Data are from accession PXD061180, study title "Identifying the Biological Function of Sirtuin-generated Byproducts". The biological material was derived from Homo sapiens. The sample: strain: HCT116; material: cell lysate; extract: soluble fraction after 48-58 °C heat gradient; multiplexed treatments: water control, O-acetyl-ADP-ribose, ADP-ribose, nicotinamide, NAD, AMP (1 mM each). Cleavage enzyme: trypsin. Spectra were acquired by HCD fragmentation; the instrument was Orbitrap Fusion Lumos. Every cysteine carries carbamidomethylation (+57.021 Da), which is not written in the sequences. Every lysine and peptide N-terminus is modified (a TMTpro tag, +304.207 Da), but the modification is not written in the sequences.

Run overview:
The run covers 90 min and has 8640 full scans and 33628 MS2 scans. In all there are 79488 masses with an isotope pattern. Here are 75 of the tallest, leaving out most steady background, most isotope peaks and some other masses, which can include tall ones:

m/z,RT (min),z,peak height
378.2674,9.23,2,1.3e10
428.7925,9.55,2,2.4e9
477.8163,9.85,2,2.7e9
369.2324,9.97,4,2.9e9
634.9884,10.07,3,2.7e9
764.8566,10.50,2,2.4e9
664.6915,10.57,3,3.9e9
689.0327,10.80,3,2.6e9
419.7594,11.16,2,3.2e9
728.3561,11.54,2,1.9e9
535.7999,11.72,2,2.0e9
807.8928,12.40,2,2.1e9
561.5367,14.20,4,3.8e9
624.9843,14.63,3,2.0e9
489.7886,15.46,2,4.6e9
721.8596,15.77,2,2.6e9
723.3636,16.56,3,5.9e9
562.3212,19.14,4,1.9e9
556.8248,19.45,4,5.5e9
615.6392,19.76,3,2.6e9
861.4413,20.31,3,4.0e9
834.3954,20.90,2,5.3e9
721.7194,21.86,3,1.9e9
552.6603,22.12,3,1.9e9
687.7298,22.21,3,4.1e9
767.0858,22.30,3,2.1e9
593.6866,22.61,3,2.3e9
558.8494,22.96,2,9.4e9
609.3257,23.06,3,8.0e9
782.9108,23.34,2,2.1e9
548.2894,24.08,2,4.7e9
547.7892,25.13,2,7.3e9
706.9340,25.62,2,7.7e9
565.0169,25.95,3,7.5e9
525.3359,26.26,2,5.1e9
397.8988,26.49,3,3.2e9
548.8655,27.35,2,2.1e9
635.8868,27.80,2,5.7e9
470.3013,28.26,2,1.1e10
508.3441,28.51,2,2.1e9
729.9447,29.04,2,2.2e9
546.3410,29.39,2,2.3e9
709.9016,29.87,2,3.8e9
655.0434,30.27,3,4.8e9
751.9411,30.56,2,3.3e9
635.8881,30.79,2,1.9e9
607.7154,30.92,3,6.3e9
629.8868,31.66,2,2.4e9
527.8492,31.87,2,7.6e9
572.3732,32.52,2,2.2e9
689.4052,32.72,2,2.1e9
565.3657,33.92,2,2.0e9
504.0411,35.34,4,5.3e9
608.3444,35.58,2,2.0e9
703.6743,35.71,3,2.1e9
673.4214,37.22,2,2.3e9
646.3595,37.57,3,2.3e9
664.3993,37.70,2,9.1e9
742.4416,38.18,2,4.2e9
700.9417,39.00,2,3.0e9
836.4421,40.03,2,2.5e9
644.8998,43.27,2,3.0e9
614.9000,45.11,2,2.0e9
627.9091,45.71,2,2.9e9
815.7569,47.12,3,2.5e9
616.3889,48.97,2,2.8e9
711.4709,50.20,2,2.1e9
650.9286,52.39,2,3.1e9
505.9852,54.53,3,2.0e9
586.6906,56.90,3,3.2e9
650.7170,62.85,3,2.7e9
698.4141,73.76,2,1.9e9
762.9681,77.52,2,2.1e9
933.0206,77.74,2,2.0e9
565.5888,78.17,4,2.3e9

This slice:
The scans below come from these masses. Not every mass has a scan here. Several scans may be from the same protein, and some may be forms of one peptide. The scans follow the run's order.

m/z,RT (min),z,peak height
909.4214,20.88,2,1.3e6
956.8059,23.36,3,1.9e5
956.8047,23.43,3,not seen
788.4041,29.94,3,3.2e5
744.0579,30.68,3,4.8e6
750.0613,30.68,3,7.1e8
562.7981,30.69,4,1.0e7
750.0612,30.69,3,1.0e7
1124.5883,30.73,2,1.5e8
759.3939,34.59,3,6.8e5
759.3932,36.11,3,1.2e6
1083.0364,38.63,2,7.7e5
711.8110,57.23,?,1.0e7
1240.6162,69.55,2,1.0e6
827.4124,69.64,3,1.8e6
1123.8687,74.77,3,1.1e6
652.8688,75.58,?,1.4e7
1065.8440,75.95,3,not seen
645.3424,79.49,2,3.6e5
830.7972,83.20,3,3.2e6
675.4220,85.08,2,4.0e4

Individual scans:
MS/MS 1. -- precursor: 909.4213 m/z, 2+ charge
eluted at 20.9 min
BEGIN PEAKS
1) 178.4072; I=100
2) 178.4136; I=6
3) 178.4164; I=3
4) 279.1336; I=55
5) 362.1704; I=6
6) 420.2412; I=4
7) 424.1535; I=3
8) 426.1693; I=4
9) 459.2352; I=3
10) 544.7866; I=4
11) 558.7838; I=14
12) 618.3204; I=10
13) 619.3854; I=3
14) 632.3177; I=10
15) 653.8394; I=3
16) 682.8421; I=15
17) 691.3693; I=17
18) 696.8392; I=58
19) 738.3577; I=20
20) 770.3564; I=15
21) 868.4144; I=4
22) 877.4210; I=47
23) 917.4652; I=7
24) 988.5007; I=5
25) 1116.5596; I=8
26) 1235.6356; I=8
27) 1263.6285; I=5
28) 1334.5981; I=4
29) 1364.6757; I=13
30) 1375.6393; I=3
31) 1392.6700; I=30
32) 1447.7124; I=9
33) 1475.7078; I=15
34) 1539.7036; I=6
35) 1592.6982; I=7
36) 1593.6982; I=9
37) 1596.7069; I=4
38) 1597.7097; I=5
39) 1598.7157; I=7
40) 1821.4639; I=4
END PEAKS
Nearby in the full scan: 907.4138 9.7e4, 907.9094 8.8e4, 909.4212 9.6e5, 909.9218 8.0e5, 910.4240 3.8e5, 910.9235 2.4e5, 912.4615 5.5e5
Rank 1: DRDPEAQFEM[+15.9949]PY
Assignment confidence: almost certain, 99%
Matched peaks:
696.84: b9(2+)
279.13: y2
877.42: parent-64(2+)
1392.67: b9
691.37: b3
770.36: b10(2+)
1475.71: b10-64
558.78: b7(2+)
1364.68: a9
632.32: b8(2+)
1235.64: a8
1116.56: b7
917.47: b5
1539.70: b10
362.17: y3-64
1263.63: b8
988.50: b6
420.24: b1
426.17: y3
1334.60: y11-64
424.15: internal FEM[+15.9949]
1375.64: b9-17

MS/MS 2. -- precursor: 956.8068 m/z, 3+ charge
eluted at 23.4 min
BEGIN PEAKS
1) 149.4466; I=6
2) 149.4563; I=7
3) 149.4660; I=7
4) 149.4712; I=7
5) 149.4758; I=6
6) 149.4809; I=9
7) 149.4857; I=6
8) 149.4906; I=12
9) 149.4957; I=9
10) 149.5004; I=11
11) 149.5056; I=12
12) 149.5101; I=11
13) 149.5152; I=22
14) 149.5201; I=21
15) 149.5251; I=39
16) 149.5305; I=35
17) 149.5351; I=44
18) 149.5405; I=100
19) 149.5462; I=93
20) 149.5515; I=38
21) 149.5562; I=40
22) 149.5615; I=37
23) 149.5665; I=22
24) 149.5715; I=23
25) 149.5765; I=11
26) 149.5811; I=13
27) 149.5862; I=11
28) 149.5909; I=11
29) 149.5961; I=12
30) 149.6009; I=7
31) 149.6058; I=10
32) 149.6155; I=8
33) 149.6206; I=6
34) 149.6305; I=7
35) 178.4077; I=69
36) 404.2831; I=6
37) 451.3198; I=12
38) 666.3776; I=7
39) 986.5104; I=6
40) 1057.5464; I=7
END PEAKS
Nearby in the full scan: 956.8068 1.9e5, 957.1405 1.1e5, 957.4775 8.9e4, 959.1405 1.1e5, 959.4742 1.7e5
Rank 1: D[-18.0106]DIIENAPTTHTEEYSGEEK
Assignment confidence: less likely, 15%
Could also be: DD[-18.0106]IIENAPTTHTEEYSGEEK [less likely, 15%]; DDIIE[-18.0106]NAPTTHTEEYSGEEK [less likely, 10%]
The doubt is over which residue is modified.
Matched peaks, taking the likeliest candidate:
451.32: y1
1057.55: b7
986.51: b6

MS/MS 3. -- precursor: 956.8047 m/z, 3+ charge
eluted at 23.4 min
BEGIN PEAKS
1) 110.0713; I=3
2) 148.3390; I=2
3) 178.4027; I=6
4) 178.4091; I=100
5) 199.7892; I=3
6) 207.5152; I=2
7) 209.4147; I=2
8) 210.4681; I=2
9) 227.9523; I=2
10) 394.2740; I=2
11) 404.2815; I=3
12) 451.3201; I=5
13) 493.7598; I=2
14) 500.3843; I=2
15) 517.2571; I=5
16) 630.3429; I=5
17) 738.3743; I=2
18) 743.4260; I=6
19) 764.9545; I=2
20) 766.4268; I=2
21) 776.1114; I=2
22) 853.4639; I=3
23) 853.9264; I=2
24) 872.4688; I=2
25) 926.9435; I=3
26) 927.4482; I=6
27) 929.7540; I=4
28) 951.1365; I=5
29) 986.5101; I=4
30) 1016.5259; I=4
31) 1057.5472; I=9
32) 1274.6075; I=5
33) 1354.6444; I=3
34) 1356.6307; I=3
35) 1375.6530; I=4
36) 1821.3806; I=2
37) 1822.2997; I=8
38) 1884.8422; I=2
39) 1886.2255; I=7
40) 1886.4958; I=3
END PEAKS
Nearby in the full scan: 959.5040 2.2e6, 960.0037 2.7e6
Rank 1: D[-18.0106]DIIENAPTTHTEEYSGEEK
Assignment confidence: about even, 45%
Could also be: DD[-18.0106]IIENAPTTHTEEYSGEEK [about even, 45%]
The doubt is over which residue is modified.
Matched peaks, taking the likeliest candidate:
1057.55: b7
743.43: b4
951.14: parent-17(3+)
451.32: y1
1274.61: y8
517.26: b2
630.34: b3
986.51: b6
1016.53: y6
1375.65: y9
853.46: y5
110.07: Imm-H
926.94: b14(2+)
872.47: b5
738.37: b11-18(2+)
766.43: y4

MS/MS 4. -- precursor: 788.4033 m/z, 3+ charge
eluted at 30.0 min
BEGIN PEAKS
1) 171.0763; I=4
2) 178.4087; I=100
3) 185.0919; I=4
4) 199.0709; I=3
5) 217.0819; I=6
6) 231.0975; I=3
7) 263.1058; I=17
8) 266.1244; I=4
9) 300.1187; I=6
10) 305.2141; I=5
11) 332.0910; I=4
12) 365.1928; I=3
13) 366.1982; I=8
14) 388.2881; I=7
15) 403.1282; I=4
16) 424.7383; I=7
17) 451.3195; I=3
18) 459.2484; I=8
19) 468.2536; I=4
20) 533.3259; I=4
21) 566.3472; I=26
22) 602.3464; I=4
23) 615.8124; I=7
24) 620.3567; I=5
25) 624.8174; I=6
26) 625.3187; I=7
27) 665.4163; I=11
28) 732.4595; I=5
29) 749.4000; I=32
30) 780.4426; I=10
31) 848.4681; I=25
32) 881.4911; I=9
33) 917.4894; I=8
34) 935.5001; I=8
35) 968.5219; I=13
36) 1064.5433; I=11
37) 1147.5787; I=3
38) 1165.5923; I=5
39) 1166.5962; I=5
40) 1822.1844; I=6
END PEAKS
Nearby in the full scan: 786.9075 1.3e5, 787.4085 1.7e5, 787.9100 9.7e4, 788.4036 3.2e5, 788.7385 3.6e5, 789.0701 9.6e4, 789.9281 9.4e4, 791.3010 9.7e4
Rank 1: DLSEVSETTESTDVKD
Assignment confidence: almost certain, 99%
Matched peaks:
749.40: b4
566.35: y2
848.47: b5
968.52: y6
665.42: y3
1064.54: b7
780.44: y4
881.49: y5
917.49: b6-18
935.50: b6
217.08: internal SE
1166.60: b8+i
620.36: b3
305.21: tag ion
1165.59: b8
602.35: b3-18
533.33: b2
231.10: internal ET
199.07: internal SE-18
1147.58: b8-18

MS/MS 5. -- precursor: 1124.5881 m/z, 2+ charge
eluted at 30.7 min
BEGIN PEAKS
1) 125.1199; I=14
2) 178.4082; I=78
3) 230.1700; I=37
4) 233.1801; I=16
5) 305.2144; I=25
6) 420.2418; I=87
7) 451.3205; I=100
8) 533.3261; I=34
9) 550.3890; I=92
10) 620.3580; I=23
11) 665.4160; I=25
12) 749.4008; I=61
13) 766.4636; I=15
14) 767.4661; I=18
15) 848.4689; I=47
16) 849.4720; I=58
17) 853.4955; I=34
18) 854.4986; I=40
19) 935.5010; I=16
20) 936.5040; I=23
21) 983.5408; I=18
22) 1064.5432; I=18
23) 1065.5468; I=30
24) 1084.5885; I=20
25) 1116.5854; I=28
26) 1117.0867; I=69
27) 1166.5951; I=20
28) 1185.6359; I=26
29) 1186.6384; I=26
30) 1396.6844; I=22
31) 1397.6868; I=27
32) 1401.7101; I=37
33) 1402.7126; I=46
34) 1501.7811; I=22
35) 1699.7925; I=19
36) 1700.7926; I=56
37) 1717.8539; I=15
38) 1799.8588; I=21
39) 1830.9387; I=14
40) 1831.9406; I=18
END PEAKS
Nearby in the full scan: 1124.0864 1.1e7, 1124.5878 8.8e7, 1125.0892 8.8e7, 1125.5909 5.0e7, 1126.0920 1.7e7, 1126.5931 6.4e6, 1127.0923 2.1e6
Compared with scan 4, the neutral mass is about 115.03 Da lighter. The peaks in common include scan 4's b2, b3, b4, b5, b6 and b7. Moved by the same mass: scan 4's y2 to 451.32 (y1 here), y3 to 550.39 (y2 here), y4 to 665.42 (y3 here), y5 to 766.46 (y4 here), y6 to 853.50 (y5 here).
Rank 1: DLSEVSETTESTDVK
Assignment confidence: almost certain, 99%
Matched peaks:
451.32: y1
550.39: y2
420.24: b1
749.40: b4
848.47: b5
853.50: y5
533.33: b2
665.42: y3
305.21: tag ion
620.36: b3
1064.54: b7
935.50: b6
766.46: y4

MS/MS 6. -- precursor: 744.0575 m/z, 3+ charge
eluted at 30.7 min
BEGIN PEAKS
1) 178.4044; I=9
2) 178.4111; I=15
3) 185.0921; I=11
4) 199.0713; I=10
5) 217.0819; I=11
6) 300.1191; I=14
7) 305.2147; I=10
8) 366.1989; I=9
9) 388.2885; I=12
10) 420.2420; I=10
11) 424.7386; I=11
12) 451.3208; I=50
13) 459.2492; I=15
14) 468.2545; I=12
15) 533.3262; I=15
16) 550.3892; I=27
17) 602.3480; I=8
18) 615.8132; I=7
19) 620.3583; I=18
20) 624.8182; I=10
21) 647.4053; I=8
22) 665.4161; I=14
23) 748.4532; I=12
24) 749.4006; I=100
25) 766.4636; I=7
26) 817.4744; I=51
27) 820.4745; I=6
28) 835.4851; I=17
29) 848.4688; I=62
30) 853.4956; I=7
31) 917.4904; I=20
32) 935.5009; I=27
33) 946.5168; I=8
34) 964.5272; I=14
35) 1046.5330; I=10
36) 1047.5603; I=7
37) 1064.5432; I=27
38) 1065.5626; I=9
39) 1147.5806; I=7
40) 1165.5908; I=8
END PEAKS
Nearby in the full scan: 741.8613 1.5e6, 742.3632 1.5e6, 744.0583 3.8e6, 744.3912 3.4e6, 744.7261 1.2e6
Rank 1: DLSEVSETTE[-18.0106]STDVK
Assignment confidence: less likely, 25%
Could also be: DLSEVSETTEST[-18.0106]DVK [less likely, 25%]; DLSEVSETTES[-18.0106]TDVK [less likely, 20%]; DLSEVSETT[-18.0106]ESTDVK [less likely, 10%]
The doubt is over which residue is modified.
Matched peaks, taking the likeliest candidate:
749.40: b4
848.47: b5
451.32: y1
550.39: y2
1064.54: b7
935.50: b6
917.49: b6-18
620.36: b3
835.49: y5-18
533.33: b2
300.12: internal TE[-18.0106]S
964.53: y6
665.42: y3
748.45: y4-18
217.08: internal SE
305.21: tag ion
1046.53: b7-18
420.24: b1
199.07: internal E[-18.0106]S
602.35: b3-18
647.41: y3-18
946.52: y6-18
1165.59: b8
1147.58: b8-18
1047.56: y7-18
766.46: y4
853.50: y5
820.47: a5

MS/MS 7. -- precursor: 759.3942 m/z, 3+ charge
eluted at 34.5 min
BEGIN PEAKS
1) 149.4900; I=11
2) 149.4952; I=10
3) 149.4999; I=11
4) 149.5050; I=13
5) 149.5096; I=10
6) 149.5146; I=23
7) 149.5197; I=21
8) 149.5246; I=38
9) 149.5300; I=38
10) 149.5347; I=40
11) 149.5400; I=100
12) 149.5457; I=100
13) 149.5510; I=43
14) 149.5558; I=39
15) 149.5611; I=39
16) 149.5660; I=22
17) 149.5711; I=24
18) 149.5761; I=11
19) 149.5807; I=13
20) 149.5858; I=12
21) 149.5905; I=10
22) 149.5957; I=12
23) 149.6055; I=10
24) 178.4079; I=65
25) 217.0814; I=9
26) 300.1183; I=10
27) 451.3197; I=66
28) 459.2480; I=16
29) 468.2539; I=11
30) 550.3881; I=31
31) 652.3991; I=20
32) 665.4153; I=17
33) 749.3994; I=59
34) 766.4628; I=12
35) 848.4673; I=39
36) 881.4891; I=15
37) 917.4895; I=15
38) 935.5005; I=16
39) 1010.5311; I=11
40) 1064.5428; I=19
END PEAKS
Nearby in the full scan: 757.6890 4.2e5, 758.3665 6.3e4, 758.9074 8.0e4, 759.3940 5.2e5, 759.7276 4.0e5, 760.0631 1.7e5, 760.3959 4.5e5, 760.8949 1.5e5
Against scan 5, this peptide measures about 28.00 Da heavier. Recurring here: that scan's b4, b5, b6, b7, y1, y2, y3 and y4. Moved by the same mass: scan 5's y5 to 881.49.
Rank 1: DLSEVSETTES[+27.9949]TDVK
Assignment confidence: highly likely, 85%
Matched peaks:
451.32: y1
749.40: b4
848.47: b5
550.39: y2
1064.54: b7
665.42: y3
935.50: b6
881.49: y5
917.49: b6-18
766.46: y4
1010.53: y6

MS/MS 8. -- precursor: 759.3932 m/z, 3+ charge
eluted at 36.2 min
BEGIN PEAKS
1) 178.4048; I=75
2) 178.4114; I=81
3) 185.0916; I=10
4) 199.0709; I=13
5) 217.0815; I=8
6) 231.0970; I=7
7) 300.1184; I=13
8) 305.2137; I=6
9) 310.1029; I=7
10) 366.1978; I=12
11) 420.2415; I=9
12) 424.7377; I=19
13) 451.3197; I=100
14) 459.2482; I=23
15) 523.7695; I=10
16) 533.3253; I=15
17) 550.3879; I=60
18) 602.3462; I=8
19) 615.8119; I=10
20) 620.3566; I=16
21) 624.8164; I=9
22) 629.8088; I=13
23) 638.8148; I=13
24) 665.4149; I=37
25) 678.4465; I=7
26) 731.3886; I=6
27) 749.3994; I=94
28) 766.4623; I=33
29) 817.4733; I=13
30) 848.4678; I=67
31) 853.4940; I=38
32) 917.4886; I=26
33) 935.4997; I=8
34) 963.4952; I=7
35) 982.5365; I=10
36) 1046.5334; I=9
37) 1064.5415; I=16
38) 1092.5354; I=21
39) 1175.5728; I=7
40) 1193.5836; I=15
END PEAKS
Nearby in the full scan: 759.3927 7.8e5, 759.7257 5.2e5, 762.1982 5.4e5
Same precursor as scan 7, but 2 min later. A modification may sit on another residue here, which would move the fragments between the two sites. Shared peaks include scan 7's b4, b5, b6, b7, y1, y2, y3 and y4.
Rank 1: DLSEVSET[+27.9949]TESTDVK
Assignment confidence: highly likely, 85%
Matched peaks:
451.32: y1
749.40: b4
848.47: b5
550.39: y2
853.49: y5
665.41: y3
766.46: y4
917.49: b6-18
1064.54: b7
620.36: b3
1193.58: b8
533.33: b2
199.07: internal SE-18
982.54: y6
1046.53: b7-18
420.24: b1
602.35: b3-18
935.50: b6
217.08: internal SE
231.10: internal T[+27.9949]T
1175.57: b8-18
305.21: tag ion
731.39: b4-18

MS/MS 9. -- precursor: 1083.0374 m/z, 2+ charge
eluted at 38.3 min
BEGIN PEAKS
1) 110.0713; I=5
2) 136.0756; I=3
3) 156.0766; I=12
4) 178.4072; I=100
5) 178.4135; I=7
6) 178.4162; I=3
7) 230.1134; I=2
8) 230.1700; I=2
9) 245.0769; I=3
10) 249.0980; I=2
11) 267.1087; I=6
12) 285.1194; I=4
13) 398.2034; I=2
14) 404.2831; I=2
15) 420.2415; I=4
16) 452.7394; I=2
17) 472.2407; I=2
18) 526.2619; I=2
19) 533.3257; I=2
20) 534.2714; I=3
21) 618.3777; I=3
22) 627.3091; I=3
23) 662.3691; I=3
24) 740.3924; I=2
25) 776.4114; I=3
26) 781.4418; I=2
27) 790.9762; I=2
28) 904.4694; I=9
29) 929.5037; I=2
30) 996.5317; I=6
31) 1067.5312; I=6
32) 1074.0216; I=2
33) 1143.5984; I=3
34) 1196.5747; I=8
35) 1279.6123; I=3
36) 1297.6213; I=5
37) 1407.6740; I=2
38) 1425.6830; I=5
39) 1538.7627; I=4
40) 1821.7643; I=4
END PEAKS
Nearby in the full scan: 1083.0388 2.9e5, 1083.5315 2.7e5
Rank 1: DIENQYETQITQIEH
Assignment confidence: almost certain, 99%
Matched peaks:
156.08: y1
904.47: b5
1196.57: b7
1067.53: b6
267.11: y2-18
1425.68: b9
1297.62: b8
110.07: Imm-H
1538.76: b10
285.12: y2
420.24: b1
627.31: y5
776.41: b4
662.37: b3
136.08: Imm-Y
1279.61: b8-18
533.33: b2
1407.67: b9-18
472.24: internal ETQI
398.20: y3
740.39: y6
526.26: y4

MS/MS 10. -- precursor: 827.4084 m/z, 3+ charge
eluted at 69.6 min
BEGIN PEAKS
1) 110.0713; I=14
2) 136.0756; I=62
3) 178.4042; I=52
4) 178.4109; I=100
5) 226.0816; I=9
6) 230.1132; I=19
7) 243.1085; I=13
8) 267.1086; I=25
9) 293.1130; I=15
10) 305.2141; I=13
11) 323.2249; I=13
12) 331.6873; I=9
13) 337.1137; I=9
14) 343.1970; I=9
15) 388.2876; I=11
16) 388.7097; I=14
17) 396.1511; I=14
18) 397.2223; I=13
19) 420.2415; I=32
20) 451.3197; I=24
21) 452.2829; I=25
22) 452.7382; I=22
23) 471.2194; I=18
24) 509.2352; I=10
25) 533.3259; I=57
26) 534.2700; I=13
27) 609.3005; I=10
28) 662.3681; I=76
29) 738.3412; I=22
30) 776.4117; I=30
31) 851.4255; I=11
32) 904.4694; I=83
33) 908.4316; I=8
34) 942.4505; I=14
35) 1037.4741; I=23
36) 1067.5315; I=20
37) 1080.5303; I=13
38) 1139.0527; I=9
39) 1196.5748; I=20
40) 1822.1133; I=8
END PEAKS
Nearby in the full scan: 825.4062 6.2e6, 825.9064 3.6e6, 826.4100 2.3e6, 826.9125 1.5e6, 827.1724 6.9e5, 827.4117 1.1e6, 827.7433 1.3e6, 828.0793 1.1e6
Compared with scan 9, the neutral mass is about 315.14 Da heavier. Recurring here: scan 9's b1, b2, b3, b4, b5, b6 and b7. Shifted by that mass: that scan's y1 to 471.22 (y4 here), y5 to 942.45 (y8 here).
Rank 1: DIENQYETQITQIEHEVS
Assignment confidence: almost certain, 99%
Matched peaks:
904.47: b5
662.37: b3
136.08: Imm-Y
533.33: b2
420.24: b1
776.41: b4
267.11: internal EH
1067.53: b6
1196.57: b7
230.11: internal TQ
471.22: y4
293.11: internal YE
942.45: y8
396.15: internal EHE
110.07: Imm-H
305.21: tag ion
243.11: internal NQ
509.24: internal IEHE
343.20: internal TQI

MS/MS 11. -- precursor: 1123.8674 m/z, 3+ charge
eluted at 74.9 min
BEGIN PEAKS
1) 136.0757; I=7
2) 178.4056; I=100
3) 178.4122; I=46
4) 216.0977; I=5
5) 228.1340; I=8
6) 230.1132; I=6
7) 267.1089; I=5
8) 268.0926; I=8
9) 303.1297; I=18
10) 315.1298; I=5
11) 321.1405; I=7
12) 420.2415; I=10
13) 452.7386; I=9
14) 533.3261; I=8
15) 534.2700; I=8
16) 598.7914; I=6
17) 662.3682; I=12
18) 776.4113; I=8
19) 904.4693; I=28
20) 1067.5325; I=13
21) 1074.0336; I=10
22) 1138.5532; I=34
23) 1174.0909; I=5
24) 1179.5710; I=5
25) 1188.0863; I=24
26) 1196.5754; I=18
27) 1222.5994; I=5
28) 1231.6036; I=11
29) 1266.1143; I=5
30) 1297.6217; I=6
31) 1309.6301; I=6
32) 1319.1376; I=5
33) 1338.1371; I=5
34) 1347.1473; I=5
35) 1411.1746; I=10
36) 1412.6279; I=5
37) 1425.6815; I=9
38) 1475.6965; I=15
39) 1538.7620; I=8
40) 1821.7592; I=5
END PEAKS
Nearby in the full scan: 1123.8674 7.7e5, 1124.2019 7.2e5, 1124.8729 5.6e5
Relative to scan 10, the neutral mass is about 889.38 Da heavier. Recurring here: scan 10's b1, b2, b3, b4, b5, b6 and b7.
Rank 1: DIENQYETQITQIEHEVSSSGQEVQSS
Assignment confidence: almost certain, 99%
Matched peaks:
1138.55: b16(2+)
904.47: b5
1188.09: b17(2+)
1196.58: b7
303.13: y3-18
1475.70: b23(2+)
1067.53: b6
662.37: b3
1231.60: b18(2+)
420.24: b1
1411.17: b22(2+)
1074.03: b15(2+)
1425.68: b9
776.41: b4
228.13: internal VQ
1538.76: b10
533.33: b2
136.08: Imm-Y
321.14: y3
1297.62: b8
230.11: internal TQ
1309.63: b20-18(2+)
1338.14: b21-18(2+)
315.13: internal GQE
1222.60: b18-18(2+)
1266.11: b19-18(2+)
1347.15: b21(2+)
216.10: internal QS
267.11: internal EH

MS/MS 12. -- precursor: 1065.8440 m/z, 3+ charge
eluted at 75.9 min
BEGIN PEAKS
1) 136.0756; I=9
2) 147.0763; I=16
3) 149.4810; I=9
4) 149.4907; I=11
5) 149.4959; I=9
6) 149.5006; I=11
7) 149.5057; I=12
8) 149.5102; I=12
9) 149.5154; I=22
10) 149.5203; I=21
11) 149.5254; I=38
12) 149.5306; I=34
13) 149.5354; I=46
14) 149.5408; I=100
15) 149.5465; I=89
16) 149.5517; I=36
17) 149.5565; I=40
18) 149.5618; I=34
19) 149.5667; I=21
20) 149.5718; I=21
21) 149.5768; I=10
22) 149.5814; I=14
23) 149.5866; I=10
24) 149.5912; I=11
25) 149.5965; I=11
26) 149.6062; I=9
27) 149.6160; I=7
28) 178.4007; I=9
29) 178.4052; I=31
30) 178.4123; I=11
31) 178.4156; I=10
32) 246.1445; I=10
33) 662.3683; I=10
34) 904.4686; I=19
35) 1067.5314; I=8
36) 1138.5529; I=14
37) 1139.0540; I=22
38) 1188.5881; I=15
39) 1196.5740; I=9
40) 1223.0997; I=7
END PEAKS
Compared with scan 11, this peptide measures about 174.07 Da lighter. Shared peaks include that scan's b3, b5, b6, b7 and b16(2+).
Rank 1: DIENQYETQITQIEHEVSSSGQEVQ
Assignment confidence: highly likely, 90%
Matched peaks:
1139.05: b16(2+)+i
904.47: b5
147.08: y1
1138.55: b16(2+)
662.37: b3
246.14: y2
1196.57: b7
136.08: Imm-Y
1067.53: b6
1223.10: b18-17(2+)

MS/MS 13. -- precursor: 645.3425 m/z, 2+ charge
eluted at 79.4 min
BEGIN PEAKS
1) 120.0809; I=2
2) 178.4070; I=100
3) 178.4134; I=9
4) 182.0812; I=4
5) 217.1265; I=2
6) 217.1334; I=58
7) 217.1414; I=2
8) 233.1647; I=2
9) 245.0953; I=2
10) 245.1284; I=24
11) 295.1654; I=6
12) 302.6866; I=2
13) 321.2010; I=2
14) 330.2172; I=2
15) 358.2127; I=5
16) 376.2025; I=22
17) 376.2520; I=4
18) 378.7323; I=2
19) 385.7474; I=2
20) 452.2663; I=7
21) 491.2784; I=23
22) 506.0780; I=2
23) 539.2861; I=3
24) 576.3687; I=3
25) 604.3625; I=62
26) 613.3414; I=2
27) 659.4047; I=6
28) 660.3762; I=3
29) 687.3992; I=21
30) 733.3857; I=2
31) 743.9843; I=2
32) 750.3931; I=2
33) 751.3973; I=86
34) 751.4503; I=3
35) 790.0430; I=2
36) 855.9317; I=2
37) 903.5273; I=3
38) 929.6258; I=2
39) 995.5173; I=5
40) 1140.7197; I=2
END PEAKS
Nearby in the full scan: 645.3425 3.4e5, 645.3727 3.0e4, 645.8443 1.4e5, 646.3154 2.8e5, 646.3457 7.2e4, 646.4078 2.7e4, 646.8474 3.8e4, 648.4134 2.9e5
Rank 1: ADLM[+15.9949]PFLY
Assignment confidence: almost certain, 99%
Matched peaks:
751.40: b4
604.36: b3
217.13: internal PF-28
245.13: internal PF
491.28: b2
687.40: b4-64
295.17: y2
995.52: b6
358.21: internal PFL
376.25: b1
182.08: y1
539.29: y4
576.37: a3
733.39: b4-18
613.34: parent-64(2+)
245.10: internal M[+15.9949]P
120.08: Imm-F

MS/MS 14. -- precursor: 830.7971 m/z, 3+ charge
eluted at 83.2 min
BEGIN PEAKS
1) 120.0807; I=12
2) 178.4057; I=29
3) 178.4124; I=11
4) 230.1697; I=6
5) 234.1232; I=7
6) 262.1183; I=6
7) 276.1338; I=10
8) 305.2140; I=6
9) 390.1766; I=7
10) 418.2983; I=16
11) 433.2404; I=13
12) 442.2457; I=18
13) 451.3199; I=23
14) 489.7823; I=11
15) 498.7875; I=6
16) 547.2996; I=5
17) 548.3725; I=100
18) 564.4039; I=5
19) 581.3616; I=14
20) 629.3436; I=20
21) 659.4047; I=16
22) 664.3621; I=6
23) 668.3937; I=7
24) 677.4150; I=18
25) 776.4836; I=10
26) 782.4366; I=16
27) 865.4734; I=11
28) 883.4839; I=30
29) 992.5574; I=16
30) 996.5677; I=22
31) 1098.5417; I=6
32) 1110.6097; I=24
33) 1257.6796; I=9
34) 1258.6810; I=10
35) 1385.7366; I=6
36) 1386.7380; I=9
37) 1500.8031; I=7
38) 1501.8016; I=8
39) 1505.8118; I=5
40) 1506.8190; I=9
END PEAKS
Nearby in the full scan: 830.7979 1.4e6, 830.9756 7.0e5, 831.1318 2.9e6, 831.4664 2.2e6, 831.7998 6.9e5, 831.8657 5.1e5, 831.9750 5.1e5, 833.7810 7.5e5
Rank 1: LYSNTLNFQISEVEPK
Assignment confidence: almost certain, 99%
Matched peaks:
548.37: y2
883.48: b5
1110.61: b7
451.32: y1
996.57: b6
677.42: y3
659.40: y3-18
992.56: y6
418.30: b1
782.44: b4
581.36: b2
120.08: Imm-F
865.47: b5-18
776.48: y4
276.13: internal FQ
1258.68: b8+i
1257.68: b8
1386.74: b9+i
668.39: b3
390.18: internal NFQ
234.12: internal NF-28
1385.74: b9
305.21: tag ion
262.12: internal NF

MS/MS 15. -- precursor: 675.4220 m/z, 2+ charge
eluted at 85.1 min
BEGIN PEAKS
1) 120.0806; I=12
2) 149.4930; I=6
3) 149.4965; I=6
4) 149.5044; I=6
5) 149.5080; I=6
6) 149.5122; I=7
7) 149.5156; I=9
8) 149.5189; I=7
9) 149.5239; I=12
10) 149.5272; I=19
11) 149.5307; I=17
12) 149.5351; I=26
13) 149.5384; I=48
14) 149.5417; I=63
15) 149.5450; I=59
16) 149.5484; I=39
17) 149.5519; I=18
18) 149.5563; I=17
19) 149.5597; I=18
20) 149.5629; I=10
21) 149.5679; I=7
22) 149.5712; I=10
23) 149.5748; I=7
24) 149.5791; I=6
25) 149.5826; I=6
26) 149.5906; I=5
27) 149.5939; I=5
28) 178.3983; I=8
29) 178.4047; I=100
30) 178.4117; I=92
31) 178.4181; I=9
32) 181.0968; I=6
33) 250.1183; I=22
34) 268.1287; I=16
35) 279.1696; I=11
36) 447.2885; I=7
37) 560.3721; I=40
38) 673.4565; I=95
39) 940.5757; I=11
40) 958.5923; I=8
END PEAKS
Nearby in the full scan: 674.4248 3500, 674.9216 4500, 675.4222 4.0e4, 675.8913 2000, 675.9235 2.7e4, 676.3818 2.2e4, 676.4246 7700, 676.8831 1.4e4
Rank 1: AAILPTSIFL
Assignment confidence: almost certain, 99%
Matched peaks:
673.46: b4
560.37: b3
120.08: Imm-F
279.17: y2
940.58: b7-18
958.59: b7
447.29: b2

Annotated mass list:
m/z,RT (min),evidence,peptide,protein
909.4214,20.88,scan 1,DRDPEAQFEM[+15.9949]PY,PRMT5
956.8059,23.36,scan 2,D[-18.0106]DIIENAPTTHTEEYSGEEK (only a guess),"PRMT5, if the peptide is right"
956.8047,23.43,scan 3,D[-18.0106]DIIENAPTTHTEEYSGEEK (site uncertain),PRMT5
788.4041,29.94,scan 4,DLSEVSETTESTDVKD,NAA10
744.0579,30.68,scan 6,DLSEVSETTE[-18.0106]STDVK (only a guess),"NAA10, if the peptide is right"
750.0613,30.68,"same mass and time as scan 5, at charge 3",DLSEVSETTESTDVK,NAA10
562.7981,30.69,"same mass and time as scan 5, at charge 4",DLSEVSETTESTDVK,NAA10
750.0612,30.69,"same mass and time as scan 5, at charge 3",DLSEVSETTESTDVK,NAA10
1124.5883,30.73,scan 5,DLSEVSETTESTDVK,NAA10
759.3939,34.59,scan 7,DLSEVSETTES[+27.9949]TDVK,NAA10
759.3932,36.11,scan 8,DLSEVSET[+27.9949]TESTDVK,NAA10
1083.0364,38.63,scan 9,DIENQYETQITQIEH,"KRT9 (or a close relative), a contaminant"
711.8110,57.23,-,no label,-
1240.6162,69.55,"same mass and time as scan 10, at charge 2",DIENQYETQITQIEHEVS,"KRT9 (or a close relative), a contaminant"
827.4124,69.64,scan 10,DIENQYETQITQIEHEVS,"KRT9 (or a close relative), a contaminant"
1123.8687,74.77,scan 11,DIENQYETQITQIEHEVSSSGQEVQSS,"KRT9 (or a close relative), a contaminant"
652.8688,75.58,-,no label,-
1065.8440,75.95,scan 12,DIENQYETQITQIEHEVSSSGQEVQ,"KRT9 (or a close relative), a contaminant"
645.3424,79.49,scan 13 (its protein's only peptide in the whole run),ADLM[+15.9949]PFLY,SQOR (rests on one peptide)
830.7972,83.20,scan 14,LYSNTLNFQISEVEPK,NAA10 (or a close relative)
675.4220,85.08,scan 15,AAILPTSIFL,PRMT5

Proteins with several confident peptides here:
- Scans 1, 3 and 15: 3 peptides of Protein arginine N-methyltransferase 5 (PRMT5, O14744). These scans cover residues 165-184, 228-237 and 491-502 of its 637 residues. Scan 2 may belong here too.
- Scans 4, 5, 7, 8 and 14: 3 peptides of N-alpha-acetyltransferase 10 (NAA10, P41227). These scans cover residues 121-136 and 211-226 of its 235 residues. 1 of the peptides could also come from a close relative. Scan 6 may belong here too.
- Scans 9, 10, 11 and 12: 4 peptides of Keratin, type I cytoskeletal 9 (KRT9, P35527), a common contaminant. These scans cover residues 340-366 of its 623 residues.